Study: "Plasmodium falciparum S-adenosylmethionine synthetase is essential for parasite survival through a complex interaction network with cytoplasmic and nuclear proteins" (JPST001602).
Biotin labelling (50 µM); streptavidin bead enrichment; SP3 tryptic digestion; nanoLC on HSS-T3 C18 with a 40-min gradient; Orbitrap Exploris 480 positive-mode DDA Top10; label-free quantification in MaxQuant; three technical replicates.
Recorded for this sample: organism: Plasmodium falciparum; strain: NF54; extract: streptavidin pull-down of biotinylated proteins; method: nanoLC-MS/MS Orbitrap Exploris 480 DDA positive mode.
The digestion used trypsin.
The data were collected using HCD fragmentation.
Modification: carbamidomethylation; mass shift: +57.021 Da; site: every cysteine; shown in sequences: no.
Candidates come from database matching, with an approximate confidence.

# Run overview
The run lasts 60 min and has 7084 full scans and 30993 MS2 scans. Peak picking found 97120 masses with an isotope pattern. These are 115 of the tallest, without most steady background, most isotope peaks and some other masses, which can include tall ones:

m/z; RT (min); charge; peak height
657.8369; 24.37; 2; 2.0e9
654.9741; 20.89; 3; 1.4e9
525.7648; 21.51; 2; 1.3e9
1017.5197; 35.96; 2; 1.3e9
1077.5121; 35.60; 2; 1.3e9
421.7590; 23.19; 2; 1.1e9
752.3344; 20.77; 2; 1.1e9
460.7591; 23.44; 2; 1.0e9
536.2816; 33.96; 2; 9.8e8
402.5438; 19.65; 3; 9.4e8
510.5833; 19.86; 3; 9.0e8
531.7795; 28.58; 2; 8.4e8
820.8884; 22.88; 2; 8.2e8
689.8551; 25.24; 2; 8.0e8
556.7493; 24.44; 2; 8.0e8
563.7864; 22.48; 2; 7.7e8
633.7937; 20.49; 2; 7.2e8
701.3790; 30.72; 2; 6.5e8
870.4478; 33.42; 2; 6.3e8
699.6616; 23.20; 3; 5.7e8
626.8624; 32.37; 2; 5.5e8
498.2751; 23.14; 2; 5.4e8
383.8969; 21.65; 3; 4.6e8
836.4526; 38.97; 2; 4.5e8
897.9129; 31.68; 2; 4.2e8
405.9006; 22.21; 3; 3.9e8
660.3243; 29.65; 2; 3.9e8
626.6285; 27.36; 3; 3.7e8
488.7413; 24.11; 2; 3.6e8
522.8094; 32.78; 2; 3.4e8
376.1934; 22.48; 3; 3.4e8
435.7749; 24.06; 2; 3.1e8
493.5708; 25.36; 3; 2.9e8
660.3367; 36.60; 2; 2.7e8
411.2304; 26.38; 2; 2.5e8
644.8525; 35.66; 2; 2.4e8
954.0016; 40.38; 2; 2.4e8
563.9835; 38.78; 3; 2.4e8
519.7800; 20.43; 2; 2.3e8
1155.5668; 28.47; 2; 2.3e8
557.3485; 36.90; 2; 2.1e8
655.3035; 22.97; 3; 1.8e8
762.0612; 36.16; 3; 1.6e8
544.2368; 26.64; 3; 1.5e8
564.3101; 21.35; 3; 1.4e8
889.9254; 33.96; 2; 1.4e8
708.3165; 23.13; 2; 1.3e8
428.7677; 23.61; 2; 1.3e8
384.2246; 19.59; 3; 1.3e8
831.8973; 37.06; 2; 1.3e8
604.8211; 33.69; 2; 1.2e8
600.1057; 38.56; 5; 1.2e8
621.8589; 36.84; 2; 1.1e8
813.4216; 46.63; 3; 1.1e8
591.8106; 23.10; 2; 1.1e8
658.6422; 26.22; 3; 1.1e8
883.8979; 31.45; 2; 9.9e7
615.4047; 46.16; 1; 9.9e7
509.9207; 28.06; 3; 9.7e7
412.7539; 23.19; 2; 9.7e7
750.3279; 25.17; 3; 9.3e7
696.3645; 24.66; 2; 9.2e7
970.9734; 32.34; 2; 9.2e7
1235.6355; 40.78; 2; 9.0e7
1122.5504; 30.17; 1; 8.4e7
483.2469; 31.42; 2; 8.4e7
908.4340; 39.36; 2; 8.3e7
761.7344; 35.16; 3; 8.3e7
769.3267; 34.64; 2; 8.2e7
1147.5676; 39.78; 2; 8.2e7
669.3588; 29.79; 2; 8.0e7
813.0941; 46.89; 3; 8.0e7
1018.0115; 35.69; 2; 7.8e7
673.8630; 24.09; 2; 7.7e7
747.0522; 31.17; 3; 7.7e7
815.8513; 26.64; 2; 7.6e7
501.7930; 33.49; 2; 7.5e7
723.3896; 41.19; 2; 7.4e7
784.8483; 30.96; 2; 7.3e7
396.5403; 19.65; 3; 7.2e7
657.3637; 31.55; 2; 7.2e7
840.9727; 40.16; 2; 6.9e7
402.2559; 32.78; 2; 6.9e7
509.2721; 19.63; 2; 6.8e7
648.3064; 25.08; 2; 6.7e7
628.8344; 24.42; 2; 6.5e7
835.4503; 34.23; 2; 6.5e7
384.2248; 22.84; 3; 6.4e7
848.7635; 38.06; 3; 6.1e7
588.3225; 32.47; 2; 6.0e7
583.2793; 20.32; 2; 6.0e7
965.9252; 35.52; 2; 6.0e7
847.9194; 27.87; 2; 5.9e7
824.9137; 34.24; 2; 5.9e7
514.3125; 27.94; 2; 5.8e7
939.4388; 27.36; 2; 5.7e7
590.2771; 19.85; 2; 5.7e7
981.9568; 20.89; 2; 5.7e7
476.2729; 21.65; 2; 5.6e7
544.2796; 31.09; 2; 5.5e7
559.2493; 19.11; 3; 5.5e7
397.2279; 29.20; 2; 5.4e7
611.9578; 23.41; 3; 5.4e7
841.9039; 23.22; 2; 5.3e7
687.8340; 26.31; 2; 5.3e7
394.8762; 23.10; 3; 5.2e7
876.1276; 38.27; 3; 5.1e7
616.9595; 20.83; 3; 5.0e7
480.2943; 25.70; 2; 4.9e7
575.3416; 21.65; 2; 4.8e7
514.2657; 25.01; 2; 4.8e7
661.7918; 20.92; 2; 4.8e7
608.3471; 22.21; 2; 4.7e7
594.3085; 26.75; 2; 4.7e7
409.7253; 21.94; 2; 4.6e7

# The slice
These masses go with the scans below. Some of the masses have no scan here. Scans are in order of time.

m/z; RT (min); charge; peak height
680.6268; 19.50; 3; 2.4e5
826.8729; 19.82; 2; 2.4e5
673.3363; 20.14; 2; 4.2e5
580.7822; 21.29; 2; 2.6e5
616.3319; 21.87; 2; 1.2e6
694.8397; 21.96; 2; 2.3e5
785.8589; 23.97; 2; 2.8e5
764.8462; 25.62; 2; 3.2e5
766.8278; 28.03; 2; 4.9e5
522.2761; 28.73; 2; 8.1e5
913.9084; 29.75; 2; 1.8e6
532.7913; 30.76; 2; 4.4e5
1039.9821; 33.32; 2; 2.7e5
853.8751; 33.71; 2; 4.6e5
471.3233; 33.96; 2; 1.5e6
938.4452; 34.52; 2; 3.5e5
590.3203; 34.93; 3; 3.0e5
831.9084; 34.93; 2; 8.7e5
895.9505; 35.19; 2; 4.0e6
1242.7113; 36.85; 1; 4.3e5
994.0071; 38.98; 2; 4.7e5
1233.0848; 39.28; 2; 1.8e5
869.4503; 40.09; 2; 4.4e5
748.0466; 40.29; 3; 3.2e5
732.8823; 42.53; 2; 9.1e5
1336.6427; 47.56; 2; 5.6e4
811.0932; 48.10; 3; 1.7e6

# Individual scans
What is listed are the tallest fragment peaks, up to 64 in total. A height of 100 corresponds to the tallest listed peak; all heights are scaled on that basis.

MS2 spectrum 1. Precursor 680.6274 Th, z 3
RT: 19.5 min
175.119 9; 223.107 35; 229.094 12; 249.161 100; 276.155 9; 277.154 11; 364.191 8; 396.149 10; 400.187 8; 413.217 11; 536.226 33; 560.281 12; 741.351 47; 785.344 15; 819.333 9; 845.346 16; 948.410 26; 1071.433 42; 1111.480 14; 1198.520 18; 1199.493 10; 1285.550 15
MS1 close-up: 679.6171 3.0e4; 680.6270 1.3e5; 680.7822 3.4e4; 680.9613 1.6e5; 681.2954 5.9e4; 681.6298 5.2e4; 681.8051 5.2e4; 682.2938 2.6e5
Call: YISYNNSSYYNEEHEK (prob. 99%)
Interpreted peaks: 276.155 (y2), 413.217 (y3), 785.344 (y6), 948.410 (y7), 1111.480 (y8), 1198.520 (y9), 1285.550 (y10), 277.154 (b2), 364.191 (b3), 249.161 (a2), 229.094 (int NN)

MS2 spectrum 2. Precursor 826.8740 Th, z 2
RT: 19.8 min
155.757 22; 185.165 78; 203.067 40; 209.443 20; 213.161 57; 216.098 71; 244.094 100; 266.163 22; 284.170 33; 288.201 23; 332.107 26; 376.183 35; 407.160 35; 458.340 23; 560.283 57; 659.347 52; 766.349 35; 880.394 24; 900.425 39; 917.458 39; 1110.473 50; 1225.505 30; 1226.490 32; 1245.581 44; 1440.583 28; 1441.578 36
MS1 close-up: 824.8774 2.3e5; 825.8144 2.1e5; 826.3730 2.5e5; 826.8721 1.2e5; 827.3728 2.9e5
Call: VLNTDTENNEFNDK (prob. 90%)
Interpreted peaks: 376.183 (y3), 766.349 (y6), 880.394 (y7), 1110.473 (y9), 1225.505 (y10), 1440.583 (y12), 213.161 (b2), 185.165 (a2), 1441.578 (y12 M+1)

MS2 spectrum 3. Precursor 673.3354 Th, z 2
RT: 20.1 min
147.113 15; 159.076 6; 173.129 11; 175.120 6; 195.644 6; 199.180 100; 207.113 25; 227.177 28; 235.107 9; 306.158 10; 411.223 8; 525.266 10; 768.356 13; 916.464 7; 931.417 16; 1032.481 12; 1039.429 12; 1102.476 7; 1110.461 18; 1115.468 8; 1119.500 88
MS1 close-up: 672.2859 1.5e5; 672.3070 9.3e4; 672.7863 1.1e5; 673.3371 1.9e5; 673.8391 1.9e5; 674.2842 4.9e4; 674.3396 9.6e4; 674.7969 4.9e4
Call: IISTYNENYTK (prob. 99%)
Interpreted peaks: 147.113 (y1), 411.223 (y3), 525.266 (y4), 768.356 (y6), 931.417 (y7), 1032.481 (y8), 1119.500 (y9), 227.177 (b2), 1102.476 (y9-NH3), 199.180 (a2)

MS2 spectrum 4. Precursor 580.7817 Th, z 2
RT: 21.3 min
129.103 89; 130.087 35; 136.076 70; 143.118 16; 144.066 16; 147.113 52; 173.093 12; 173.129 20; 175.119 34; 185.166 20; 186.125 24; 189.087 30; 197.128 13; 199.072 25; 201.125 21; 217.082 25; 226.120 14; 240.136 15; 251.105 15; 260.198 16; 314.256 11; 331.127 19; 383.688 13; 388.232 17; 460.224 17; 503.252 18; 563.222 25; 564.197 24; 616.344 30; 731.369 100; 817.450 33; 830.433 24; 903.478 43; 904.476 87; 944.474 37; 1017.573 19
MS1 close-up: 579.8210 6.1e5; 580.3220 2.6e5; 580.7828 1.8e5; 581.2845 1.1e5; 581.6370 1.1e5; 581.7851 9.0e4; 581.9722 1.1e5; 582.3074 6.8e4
Call: DTNVDLN[+0.9840]NVR (prob. 95%)
Interpreted peaks: 175.119 (y1), 388.232 (y3), 503.252 (y4), 616.344 (y5), 731.369 (y6), 830.433 (y7), 944.474 (y8), 217.082 (b2), 331.127 (b3), 199.072 (b2-H2O), 189.087 (a2)

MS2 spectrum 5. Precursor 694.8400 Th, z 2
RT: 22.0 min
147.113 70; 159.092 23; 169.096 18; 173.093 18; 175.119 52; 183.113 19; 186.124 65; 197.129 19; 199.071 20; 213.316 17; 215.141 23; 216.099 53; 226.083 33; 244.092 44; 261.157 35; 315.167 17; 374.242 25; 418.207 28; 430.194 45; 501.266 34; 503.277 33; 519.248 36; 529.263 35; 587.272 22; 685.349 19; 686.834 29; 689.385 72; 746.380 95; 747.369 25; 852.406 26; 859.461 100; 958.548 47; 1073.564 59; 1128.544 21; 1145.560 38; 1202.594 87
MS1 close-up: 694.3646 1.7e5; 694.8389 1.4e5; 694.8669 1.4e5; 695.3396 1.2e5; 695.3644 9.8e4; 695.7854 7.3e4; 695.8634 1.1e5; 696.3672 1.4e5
Call: NENDNISVEINK (prob. 99%)
Interpreted peaks: 147.113 (y1), 261.157 (y2), 374.242 (y3), 503.277 (y4), 689.385 (y6), 1145.560 (y10), 244.092 (b2), 1128.544 (y10-NH3), 226.083 (b2-H2O), 216.099 (a2)
Probable second peptide in the scan: GKEDVINLTNER, 2+, precursor 694.36. Ions: 175.119 (y1), 186.124 (b2), 315.167 (b3), 418.207 (y3), 430.194 (b4), 529.263 (b5), 746.380 (y6), 859.461 (y7), 1073.564 (y9)

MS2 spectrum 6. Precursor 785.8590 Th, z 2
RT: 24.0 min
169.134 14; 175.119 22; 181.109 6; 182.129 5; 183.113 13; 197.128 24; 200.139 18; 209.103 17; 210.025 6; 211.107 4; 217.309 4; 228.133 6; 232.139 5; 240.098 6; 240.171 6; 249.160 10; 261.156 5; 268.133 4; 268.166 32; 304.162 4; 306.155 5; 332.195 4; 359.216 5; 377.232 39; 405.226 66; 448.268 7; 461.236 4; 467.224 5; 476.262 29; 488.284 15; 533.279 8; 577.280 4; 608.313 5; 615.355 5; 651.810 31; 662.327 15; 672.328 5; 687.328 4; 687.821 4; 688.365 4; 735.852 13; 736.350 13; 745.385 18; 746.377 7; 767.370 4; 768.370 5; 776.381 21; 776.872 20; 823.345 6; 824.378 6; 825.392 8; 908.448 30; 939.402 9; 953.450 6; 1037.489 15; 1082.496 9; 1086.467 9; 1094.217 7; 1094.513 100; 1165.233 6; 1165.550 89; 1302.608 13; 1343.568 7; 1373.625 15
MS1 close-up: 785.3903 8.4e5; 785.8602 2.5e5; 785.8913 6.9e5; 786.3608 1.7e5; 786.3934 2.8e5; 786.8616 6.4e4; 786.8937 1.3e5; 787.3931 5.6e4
Call: QVEQFDESFEANK (prob. 90%)
Interpreted peaks: 261.156 (y2), 332.195 (y3), 461.236 (y4), 608.313 (y5), 824.378 (y7), 939.402 (y8), 1086.467 (y9), 1343.568 (y11), 228.133 (b2), 211.107 (b2-NH3), 467.224 (b4-H2O), 200.139 (a2)

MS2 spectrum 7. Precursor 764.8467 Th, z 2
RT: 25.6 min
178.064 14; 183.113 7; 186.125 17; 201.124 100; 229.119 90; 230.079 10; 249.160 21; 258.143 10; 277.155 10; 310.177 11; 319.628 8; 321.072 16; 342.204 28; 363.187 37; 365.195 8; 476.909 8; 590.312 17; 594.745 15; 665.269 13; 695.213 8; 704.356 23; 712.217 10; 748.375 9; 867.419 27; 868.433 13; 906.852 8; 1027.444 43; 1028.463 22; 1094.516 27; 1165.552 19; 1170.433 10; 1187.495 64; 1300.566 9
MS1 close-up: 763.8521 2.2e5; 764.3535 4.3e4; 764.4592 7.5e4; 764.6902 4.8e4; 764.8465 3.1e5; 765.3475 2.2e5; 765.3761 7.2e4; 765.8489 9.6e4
Call: DLICCYNNISEK (prob. 99%)
Interpreted peaks: 363.187 (y3), 590.312 (y5), 704.356 (y6), 867.419 (y7), 1027.444 (y8), 1187.495 (y9), 1300.566 (y10), 229.119 (b2), 342.204 (b3), 258.143 (y2-H2O), 201.124 (a2)

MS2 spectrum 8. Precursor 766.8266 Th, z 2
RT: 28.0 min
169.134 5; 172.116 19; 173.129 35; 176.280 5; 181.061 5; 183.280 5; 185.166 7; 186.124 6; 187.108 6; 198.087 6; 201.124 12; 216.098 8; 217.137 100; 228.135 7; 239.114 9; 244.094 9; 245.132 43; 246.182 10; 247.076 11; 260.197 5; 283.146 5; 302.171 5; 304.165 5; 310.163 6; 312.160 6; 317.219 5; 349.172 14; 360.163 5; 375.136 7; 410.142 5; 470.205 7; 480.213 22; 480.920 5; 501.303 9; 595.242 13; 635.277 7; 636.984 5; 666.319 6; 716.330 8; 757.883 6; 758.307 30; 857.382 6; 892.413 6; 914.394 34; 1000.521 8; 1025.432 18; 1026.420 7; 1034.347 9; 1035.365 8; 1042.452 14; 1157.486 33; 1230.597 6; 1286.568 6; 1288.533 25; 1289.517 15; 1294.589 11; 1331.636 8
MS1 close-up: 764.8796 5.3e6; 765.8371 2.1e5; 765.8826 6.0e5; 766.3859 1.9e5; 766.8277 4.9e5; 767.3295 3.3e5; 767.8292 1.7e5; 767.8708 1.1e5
Call: MLMDQGVYDMSDK (prob. 99%)
Interpreted peaks: 349.172 (y3), 480.213 (y4), 595.242 (y5), 758.307 (y6), 857.382 (y7), 914.394 (y8), 1042.452 (y9), 1157.486 (y10), 1288.533 (y11), 245.132 (b2), 1025.432 (y9-NH3), 217.137 (a2), 216.098 (int DQ-CO), 244.094 (int DQ), 247.076 (int MD), 375.136 (int MDQ), 410.142 (int YDM)

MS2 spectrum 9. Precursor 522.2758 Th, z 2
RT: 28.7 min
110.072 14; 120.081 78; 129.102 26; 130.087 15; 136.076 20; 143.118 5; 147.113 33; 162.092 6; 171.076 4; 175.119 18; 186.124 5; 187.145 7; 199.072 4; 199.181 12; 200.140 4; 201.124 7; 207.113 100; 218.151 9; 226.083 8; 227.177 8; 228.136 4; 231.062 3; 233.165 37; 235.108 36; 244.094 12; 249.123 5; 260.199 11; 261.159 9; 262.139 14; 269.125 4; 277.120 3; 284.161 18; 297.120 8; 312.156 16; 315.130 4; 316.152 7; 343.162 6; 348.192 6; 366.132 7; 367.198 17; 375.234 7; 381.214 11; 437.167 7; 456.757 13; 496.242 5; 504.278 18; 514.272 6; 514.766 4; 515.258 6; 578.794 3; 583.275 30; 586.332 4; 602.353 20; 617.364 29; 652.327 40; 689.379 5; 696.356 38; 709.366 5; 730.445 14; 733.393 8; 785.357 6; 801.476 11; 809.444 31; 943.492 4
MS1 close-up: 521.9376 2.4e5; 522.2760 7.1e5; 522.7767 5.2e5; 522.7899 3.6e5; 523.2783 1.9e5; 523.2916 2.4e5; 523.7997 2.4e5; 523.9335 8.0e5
Call: SFIISDYAK (prob. 99%)
Interpreted peaks: 147.113 (y1), 218.151 (y2), 381.214 (y3), 496.242 (y4), 583.275 (y5), 696.356 (y6), 809.444 (y7), 235.108 (b2), 348.192 (b3), 129.102 (y1-H2O), 130.087 (y1-NH3), 200.140 (y2-H2O), 201.124 (y2-NH3), 207.113 (a2), 199.181 (int II-CO), 227.177 (int II), 233.165 (int FI-CO), 261.159 (int FI), 316.152 (int ISD), 366.132 (int SDY), 437.167 (int SDYA), 120.081 (imm F), 136.076 (imm Y)

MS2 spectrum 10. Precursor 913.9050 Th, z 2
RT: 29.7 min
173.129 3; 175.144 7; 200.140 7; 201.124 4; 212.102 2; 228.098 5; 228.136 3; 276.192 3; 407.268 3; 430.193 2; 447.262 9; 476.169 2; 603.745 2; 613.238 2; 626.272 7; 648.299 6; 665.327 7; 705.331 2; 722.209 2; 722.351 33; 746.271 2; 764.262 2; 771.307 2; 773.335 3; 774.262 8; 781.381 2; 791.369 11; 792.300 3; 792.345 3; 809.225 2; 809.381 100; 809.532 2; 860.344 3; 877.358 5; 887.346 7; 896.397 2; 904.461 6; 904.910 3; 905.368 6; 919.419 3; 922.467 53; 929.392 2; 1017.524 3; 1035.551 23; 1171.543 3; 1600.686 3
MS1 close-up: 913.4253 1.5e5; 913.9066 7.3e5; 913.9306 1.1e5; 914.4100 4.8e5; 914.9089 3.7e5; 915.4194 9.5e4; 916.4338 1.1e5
Call: unidentified

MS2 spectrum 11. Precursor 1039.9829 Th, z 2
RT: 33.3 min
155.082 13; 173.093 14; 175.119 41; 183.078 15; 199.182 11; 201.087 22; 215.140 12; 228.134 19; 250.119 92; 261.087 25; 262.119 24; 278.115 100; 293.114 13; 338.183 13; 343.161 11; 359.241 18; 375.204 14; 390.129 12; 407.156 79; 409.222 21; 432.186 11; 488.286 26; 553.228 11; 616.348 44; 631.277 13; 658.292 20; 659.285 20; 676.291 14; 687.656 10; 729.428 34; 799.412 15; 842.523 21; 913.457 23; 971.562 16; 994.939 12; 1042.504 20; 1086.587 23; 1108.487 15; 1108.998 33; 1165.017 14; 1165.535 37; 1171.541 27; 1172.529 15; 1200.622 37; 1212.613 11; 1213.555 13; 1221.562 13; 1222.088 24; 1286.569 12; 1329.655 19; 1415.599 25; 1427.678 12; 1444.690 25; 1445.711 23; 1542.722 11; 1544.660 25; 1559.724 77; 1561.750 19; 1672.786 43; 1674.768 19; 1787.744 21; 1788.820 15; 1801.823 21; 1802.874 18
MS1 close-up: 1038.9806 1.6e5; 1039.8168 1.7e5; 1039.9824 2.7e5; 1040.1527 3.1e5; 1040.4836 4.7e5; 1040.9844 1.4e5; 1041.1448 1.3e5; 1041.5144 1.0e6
Call: NYEIDDENDELLQEAIR (prob. 99%)
Interpreted peaks: 175.119 (y1), 359.241 (y3), 488.286 (y4), 616.348 (y5), 729.428 (y6), 842.523 (y7), 971.562 (y8), 1086.587 (y9), 1200.622 (y10), 1329.655 (y11), 1444.690 (y12), 1559.724 (y13), 1672.786 (y14), 1801.823 (y15), 278.115 (b2), 407.156 (b3), 1427.678 (y12-NH3), 1542.722 (y13-NH3), 261.087 (b2-NH3), 390.129 (b3-NH3), 250.119 (a2), 173.093 (int EA-CO), 183.078 (int EA-H2O), 201.087 (int EA), 293.114 (int YE)

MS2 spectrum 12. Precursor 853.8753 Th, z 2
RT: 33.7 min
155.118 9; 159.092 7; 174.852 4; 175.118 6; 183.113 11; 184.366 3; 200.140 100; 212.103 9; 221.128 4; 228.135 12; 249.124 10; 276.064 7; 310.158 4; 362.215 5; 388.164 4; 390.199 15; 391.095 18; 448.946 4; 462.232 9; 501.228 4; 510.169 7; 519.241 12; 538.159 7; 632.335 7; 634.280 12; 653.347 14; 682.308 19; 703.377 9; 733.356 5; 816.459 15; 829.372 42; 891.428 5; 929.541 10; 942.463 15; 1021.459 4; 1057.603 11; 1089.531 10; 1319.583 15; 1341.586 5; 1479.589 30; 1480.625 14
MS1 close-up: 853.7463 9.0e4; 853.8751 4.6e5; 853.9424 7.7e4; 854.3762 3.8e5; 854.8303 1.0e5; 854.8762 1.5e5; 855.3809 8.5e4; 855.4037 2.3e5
Call: NICDDFIFYENEK (prob. 99%)
Interpreted peaks: 390.199 (y3), 519.241 (y4), 682.308 (y5), 829.372 (y6), 942.463 (y7), 1089.531 (y8), 1319.583 (y10), 1479.589 (y11), 228.135 (b2), 388.164 (b3), 501.228 (y4-H2O), 200.140 (a2), 276.064 (int CD), 391.095 (int CDD), 538.159 (int CDDF)

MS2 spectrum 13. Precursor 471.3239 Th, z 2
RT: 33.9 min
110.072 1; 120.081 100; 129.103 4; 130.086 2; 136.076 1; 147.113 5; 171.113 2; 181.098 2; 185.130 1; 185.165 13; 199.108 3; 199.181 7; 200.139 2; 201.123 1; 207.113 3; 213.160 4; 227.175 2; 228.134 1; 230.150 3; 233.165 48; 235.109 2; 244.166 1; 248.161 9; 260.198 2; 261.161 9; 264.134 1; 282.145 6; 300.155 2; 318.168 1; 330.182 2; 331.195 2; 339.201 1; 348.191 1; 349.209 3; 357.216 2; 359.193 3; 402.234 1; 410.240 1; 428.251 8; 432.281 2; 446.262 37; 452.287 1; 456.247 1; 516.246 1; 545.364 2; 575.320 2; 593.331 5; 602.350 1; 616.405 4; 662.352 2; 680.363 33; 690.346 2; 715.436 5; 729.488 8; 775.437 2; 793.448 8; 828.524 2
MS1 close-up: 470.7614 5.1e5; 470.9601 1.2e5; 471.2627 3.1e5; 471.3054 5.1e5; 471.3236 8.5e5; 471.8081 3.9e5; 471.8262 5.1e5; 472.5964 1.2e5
Call: VIIALTAIK (prob. 90%)
Interpreted peaks: 147.113 (y1), 260.198 (y2), 432.281 (y4), 545.364 (y5), 616.405 (y6), 729.488 (y7), 213.160 (b2), 129.103 (y1-H2O), 130.086 (y1-NH3), 185.165 (a2)

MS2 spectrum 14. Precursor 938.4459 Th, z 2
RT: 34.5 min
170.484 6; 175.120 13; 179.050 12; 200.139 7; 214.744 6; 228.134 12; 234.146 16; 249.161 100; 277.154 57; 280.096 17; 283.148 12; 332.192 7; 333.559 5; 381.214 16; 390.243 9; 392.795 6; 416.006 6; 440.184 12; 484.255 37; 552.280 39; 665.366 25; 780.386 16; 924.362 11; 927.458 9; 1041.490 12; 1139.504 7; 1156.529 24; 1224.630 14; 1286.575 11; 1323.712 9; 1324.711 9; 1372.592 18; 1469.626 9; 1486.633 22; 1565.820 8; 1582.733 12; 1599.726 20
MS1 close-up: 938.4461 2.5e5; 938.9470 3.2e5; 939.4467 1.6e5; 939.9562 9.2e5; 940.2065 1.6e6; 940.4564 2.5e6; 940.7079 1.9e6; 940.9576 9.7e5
Call: YILNSEDNFDLGNFSK (prob. 99%)
Interpreted peaks: 234.146 (y2), 381.214 (y3), 552.280 (y5), 665.366 (y6), 780.386 (y7), 927.458 (y8), 1041.490 (y9), 1156.529 (y10), 1372.592 (y12), 1486.633 (y13), 1599.726 (y14), 277.154 (b2), 390.243 (b3), 1139.504 (y10-NH3), 1469.626 (y13-NH3), 249.161 (a2), 200.139 (int LN-CO), 228.134 (int LN)

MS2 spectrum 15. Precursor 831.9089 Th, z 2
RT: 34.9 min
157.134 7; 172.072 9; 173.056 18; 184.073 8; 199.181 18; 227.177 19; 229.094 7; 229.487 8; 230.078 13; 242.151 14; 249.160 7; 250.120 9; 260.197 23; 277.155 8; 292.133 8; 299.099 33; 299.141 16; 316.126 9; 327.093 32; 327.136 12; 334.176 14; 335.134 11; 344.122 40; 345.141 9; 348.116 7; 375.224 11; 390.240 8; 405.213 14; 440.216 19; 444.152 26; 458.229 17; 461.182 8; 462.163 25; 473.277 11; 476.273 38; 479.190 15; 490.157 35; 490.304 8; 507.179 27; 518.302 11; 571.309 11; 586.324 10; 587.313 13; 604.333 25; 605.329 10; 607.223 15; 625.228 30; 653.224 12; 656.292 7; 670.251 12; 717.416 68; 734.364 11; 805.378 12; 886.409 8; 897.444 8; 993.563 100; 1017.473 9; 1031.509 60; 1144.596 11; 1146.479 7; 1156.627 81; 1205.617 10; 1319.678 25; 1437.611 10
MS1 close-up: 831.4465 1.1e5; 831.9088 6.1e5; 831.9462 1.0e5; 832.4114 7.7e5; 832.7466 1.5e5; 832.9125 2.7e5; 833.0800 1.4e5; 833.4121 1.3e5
Call: N[+0.9840]GGNYYYILQTDIK (prob. 85%) or something unlisted (prob. 15%)
Interpreted peaks: 260.197 (y2), 375.224 (y3), 476.273 (y4), 604.333 (y5), 717.416 (y6), 993.563 (y8), 1156.627 (y9), 173.056 (b2), 230.078 (b3), 344.122 (b4), 507.179 (b5), 670.251 (b6), 586.324 (y5-H2O), 327.093 (b4-NH3), 490.157 (b5-NH3), 653.224 (b6-NH3), 316.126 (a4), 479.190 (a5), 172.072 (int GN), 199.181 (int IL-CO), 227.177 (int IL), 229.094 (int GGN), 242.151 (int LQ), 249.160 (int YI-CO), 277.155 (int YI), 299.141 (int YY-CO), 327.136 (int YY), 335.134 (int GNY), 345.141 (int QTD), 390.240 (int YIL), 440.216 (int YYI), 458.229 (int LQTD), 518.302 (int YILQ)

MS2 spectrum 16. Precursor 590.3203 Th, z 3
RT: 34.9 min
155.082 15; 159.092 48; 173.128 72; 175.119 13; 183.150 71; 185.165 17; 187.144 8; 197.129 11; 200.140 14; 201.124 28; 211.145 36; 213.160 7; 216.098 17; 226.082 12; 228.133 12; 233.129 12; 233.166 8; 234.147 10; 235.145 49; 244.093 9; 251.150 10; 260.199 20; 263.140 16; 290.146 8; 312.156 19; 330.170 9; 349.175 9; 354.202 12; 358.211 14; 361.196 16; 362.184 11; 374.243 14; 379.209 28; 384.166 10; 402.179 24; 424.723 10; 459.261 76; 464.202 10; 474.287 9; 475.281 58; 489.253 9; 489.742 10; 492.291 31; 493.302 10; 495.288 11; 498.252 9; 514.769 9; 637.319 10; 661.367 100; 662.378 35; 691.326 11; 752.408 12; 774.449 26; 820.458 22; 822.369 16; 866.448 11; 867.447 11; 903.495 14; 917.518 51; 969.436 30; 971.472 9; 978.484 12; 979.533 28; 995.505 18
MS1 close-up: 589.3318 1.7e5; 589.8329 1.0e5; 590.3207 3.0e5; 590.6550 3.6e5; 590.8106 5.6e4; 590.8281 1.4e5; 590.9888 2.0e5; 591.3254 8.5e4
Call: QLHLPYNEIWTNIK (prob. 99%)
Interpreted peaks: 260.199 (y2), 374.243 (y3), 475.281 (y4), 661.367 (y5), 774.449 (y6), 903.495 (y7), 379.209 (b3), 492.291 (b4), 752.408 (b6), 866.448 (b7), 995.505 (b8), 498.252 (b8^2), 361.196 (b3-H2O), 362.184 (b3-NH3), 474.287 (b4-H2O), 424.723 (b7-H2O^2), 978.484 (b8-NH3), 489.253 (b8-H2O^2), 489.742 (b8-NH3^2), 384.166 (int WTN-H2O), 402.179 (int WTN), 159.092 (imm W), 867.447 (b7 M+1)

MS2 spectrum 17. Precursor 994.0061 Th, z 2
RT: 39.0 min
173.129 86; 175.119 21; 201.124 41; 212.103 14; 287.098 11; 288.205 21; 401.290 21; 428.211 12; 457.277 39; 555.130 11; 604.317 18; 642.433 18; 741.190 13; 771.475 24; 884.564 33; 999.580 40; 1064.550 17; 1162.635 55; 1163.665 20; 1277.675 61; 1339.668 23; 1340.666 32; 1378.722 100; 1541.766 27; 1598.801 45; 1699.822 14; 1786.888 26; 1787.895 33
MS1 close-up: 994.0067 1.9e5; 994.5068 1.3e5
Call: TVSTGYTDYDLEQIILR (prob. 99%)
Interpreted peaks: 175.119 (y1), 288.205 (y2), 401.290 (y3), 642.433 (y5), 771.475 (y6), 884.564 (y7), 999.580 (y8), 1162.635 (y9), 1277.675 (y10), 1378.722 (y11), 1541.766 (y12), 1598.801 (y13), 1786.888 (y15), 201.124 (b2), 1699.822 (b15), 428.211 (b5-H2O), 173.129 (a2), 1787.895 (y15 M+1)

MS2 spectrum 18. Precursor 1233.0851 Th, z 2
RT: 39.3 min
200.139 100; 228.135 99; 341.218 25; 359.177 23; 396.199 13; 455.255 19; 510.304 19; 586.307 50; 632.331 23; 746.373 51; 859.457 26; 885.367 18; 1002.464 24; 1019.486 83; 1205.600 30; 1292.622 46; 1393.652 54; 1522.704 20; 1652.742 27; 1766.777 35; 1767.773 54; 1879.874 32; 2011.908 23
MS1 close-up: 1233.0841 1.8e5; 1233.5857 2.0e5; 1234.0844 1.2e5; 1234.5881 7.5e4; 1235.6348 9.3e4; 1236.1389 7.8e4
Call: NILNMLDEETSSVCINENLEK (prob. 99%)
Interpreted peaks: 632.331 (y5), 746.373 (y6), 859.457 (y7), 1019.486 (y8), 1205.600 (y10), 1292.622 (y11), 1393.652 (y12), 1522.704 (y13), 1766.777 (y15), 1879.874 (y16), 228.135 (b2), 341.218 (b3), 455.255 (b4), 586.307 (b5), 1002.464 (y8-NH3), 200.139 (a2), 359.177 (int LNM), 1767.773 (y15 M+1)

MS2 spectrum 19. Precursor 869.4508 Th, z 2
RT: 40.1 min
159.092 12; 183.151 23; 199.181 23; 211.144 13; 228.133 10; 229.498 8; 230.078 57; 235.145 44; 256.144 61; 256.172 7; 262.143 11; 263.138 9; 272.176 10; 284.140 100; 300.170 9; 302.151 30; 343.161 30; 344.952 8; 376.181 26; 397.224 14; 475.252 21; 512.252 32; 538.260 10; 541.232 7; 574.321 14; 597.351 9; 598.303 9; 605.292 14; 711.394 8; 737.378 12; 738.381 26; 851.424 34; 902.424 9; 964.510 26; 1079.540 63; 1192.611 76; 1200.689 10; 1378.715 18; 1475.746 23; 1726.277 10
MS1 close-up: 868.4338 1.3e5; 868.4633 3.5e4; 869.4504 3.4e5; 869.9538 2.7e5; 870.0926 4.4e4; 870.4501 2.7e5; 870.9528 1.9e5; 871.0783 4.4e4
Call: YVPWIDINYVVNDK (prob. 99%)
Interpreted peaks: 262.143 (y2), 376.181 (y3), 475.252 (y4), 574.321 (y5), 737.378 (y6), 851.424 (y7), 964.510 (y8), 1079.540 (y9), 1192.611 (y10), 1378.715 (y11), 1475.746 (y12), 738.381 (y12^2), 263.138 (b2), 235.145 (a2), 228.133 (int IN), 230.078 (int ND), 256.144 (int PW-CO), 272.176 (int WI-CO), 284.140 (int PW), 300.170 (int WI), 343.161 (int DIN), 397.224 (int PWI), 512.252 (int PWID), 159.092 (imm W)

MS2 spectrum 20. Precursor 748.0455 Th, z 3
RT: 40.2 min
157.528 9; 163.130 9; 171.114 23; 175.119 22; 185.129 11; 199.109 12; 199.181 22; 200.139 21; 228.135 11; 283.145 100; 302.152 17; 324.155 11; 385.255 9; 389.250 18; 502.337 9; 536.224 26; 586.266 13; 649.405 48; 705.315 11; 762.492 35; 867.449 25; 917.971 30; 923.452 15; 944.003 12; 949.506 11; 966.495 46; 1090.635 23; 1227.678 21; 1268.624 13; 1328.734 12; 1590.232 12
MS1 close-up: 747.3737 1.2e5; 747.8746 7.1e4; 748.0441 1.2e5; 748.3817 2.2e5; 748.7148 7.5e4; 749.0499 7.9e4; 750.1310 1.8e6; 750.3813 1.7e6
Call: YFPTFEETHDNVIFIITR (prob. 99%)
Interpreted peaks: 175.119 (y1), 389.250 (y3), 502.337 (y4), 649.405 (y5), 762.492 (y6), 1090.635 (y9), 1227.678 (y10), 1328.734 (y11), 867.449 (y14^2), 917.971 (y15^2), 966.495 (y16^2), 283.145 (a2), 171.114 (int PT-CO), 199.109 (int PT), 705.315 (int PTFEET)

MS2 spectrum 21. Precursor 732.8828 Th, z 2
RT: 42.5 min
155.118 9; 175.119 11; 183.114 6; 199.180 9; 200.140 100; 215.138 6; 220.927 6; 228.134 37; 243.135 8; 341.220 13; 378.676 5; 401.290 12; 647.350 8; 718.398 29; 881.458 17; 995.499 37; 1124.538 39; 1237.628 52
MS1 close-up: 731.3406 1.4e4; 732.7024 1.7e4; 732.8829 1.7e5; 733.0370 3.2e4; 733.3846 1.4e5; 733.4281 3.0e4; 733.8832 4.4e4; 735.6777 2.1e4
Call: NILENYAMDLLR (prob. 99%)
Interpreted peaks: 175.119 (y1), 401.290 (y3), 647.350 (y5), 718.398 (y6), 881.458 (y7), 995.499 (y8), 1124.538 (y9), 1237.628 (y10), 228.134 (b2), 341.220 (b3), 200.140 (a2), 215.138 (int LE-CO), 243.135 (int LE)

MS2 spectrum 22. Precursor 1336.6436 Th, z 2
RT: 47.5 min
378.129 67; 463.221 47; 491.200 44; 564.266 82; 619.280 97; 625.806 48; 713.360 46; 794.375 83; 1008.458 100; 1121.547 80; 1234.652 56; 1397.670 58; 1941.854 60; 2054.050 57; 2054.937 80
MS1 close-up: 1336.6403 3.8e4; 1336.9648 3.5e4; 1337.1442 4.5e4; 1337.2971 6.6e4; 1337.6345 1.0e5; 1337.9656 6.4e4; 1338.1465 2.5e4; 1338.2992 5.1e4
Call: IDDFQIEADDIYIIDVMVTSGDGK (prob. 90%)
Interpreted peaks: 463.221 (y5), 564.266 (y6), 794.375 (y8), 1008.458 (y10), 1121.547 (y11), 1234.652 (y12), 2054.050 (y19), 619.280 (b5)

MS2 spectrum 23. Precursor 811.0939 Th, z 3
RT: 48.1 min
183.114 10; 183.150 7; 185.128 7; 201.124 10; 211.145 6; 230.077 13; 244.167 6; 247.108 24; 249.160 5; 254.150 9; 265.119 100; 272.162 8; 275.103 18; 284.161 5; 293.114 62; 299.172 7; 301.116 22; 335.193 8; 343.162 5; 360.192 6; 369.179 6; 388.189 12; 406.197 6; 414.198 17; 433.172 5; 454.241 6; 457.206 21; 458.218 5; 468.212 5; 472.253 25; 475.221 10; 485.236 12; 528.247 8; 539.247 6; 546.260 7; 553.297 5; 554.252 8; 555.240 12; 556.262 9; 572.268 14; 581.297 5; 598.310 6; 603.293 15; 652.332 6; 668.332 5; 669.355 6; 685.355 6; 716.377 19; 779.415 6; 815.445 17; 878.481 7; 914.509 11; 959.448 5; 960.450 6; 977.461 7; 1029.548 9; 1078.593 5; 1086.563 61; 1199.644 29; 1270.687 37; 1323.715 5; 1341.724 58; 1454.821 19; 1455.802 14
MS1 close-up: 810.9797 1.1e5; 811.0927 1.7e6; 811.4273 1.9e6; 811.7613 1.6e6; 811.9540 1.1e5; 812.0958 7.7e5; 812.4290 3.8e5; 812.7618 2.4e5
Call: EYISAIDNAIAALGDVVLMHTSK (prob. 99%)
Interpreted peaks: 335.193 (y3), 472.253 (y4), 603.293 (y5), 716.377 (y6), 815.445 (y7), 914.509 (y8), 1029.548 (y9), 1086.563 (y10), 1199.644 (y11), 1270.687 (y12), 1341.724 (y13), 293.114 (b2), 406.197 (b3), 977.461 (b9), 454.241 (y4-H2O), 1323.715 (y13-H2O), 275.103 (b2-H2O), 388.189 (b3-H2O), 475.221 (b4-H2O), 546.260 (b5-H2O), 959.448 (b9-H2O), 265.119 (a2), 183.114 (int IS-H2O), 185.128 (int AI), 201.124 (int IS), 230.077 (int DN), 254.150 (int ISA-H2O), 272.162 (int ISA), 299.172 (int NAI), 301.116 (int DNA), 343.162 (int IDN), 414.198 (int AIDN), 960.450 (b9-H2O M+1)

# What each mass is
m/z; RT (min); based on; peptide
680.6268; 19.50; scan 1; YISYNNSSYYNEEHEK
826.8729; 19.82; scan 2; VLNTDTENNEFNDK
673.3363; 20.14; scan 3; IISTYNENYTK
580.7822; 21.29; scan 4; DTNVDLN[+0.9840]NVR
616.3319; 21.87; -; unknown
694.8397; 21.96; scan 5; NENDNISVEINK
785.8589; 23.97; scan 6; QVEQFDESFEANK
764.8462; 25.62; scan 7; DLICCYNNISEK
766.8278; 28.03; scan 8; MLMDQGVYDMSDK
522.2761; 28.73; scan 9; SFIISDYAK
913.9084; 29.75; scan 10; unknown
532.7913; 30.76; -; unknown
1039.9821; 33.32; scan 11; NYEIDDENDELLQEAIR
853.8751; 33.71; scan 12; NICDDFIFYENEK
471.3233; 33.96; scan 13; VIIALTAIK
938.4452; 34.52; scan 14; YILNSEDNFDLGNFSK
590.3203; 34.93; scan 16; QLHLPYNEIWTNIK
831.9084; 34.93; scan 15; N[+0.9840]GGNYYYILQTDIK
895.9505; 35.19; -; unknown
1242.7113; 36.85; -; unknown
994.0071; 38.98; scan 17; TVSTGYTDYDLEQIILR
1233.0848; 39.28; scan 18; NILNMLDEETSSVCINENLEK
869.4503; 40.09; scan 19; YVPWIDINYVVNDK
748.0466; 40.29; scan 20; YFPTFEETHDNVIFIITR
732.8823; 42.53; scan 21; NILENYAMDLLR
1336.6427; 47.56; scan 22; IDDFQIEADDIYIIDVMVTSGDGK
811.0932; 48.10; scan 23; EYISAIDNAIAALGDVVLMHTSK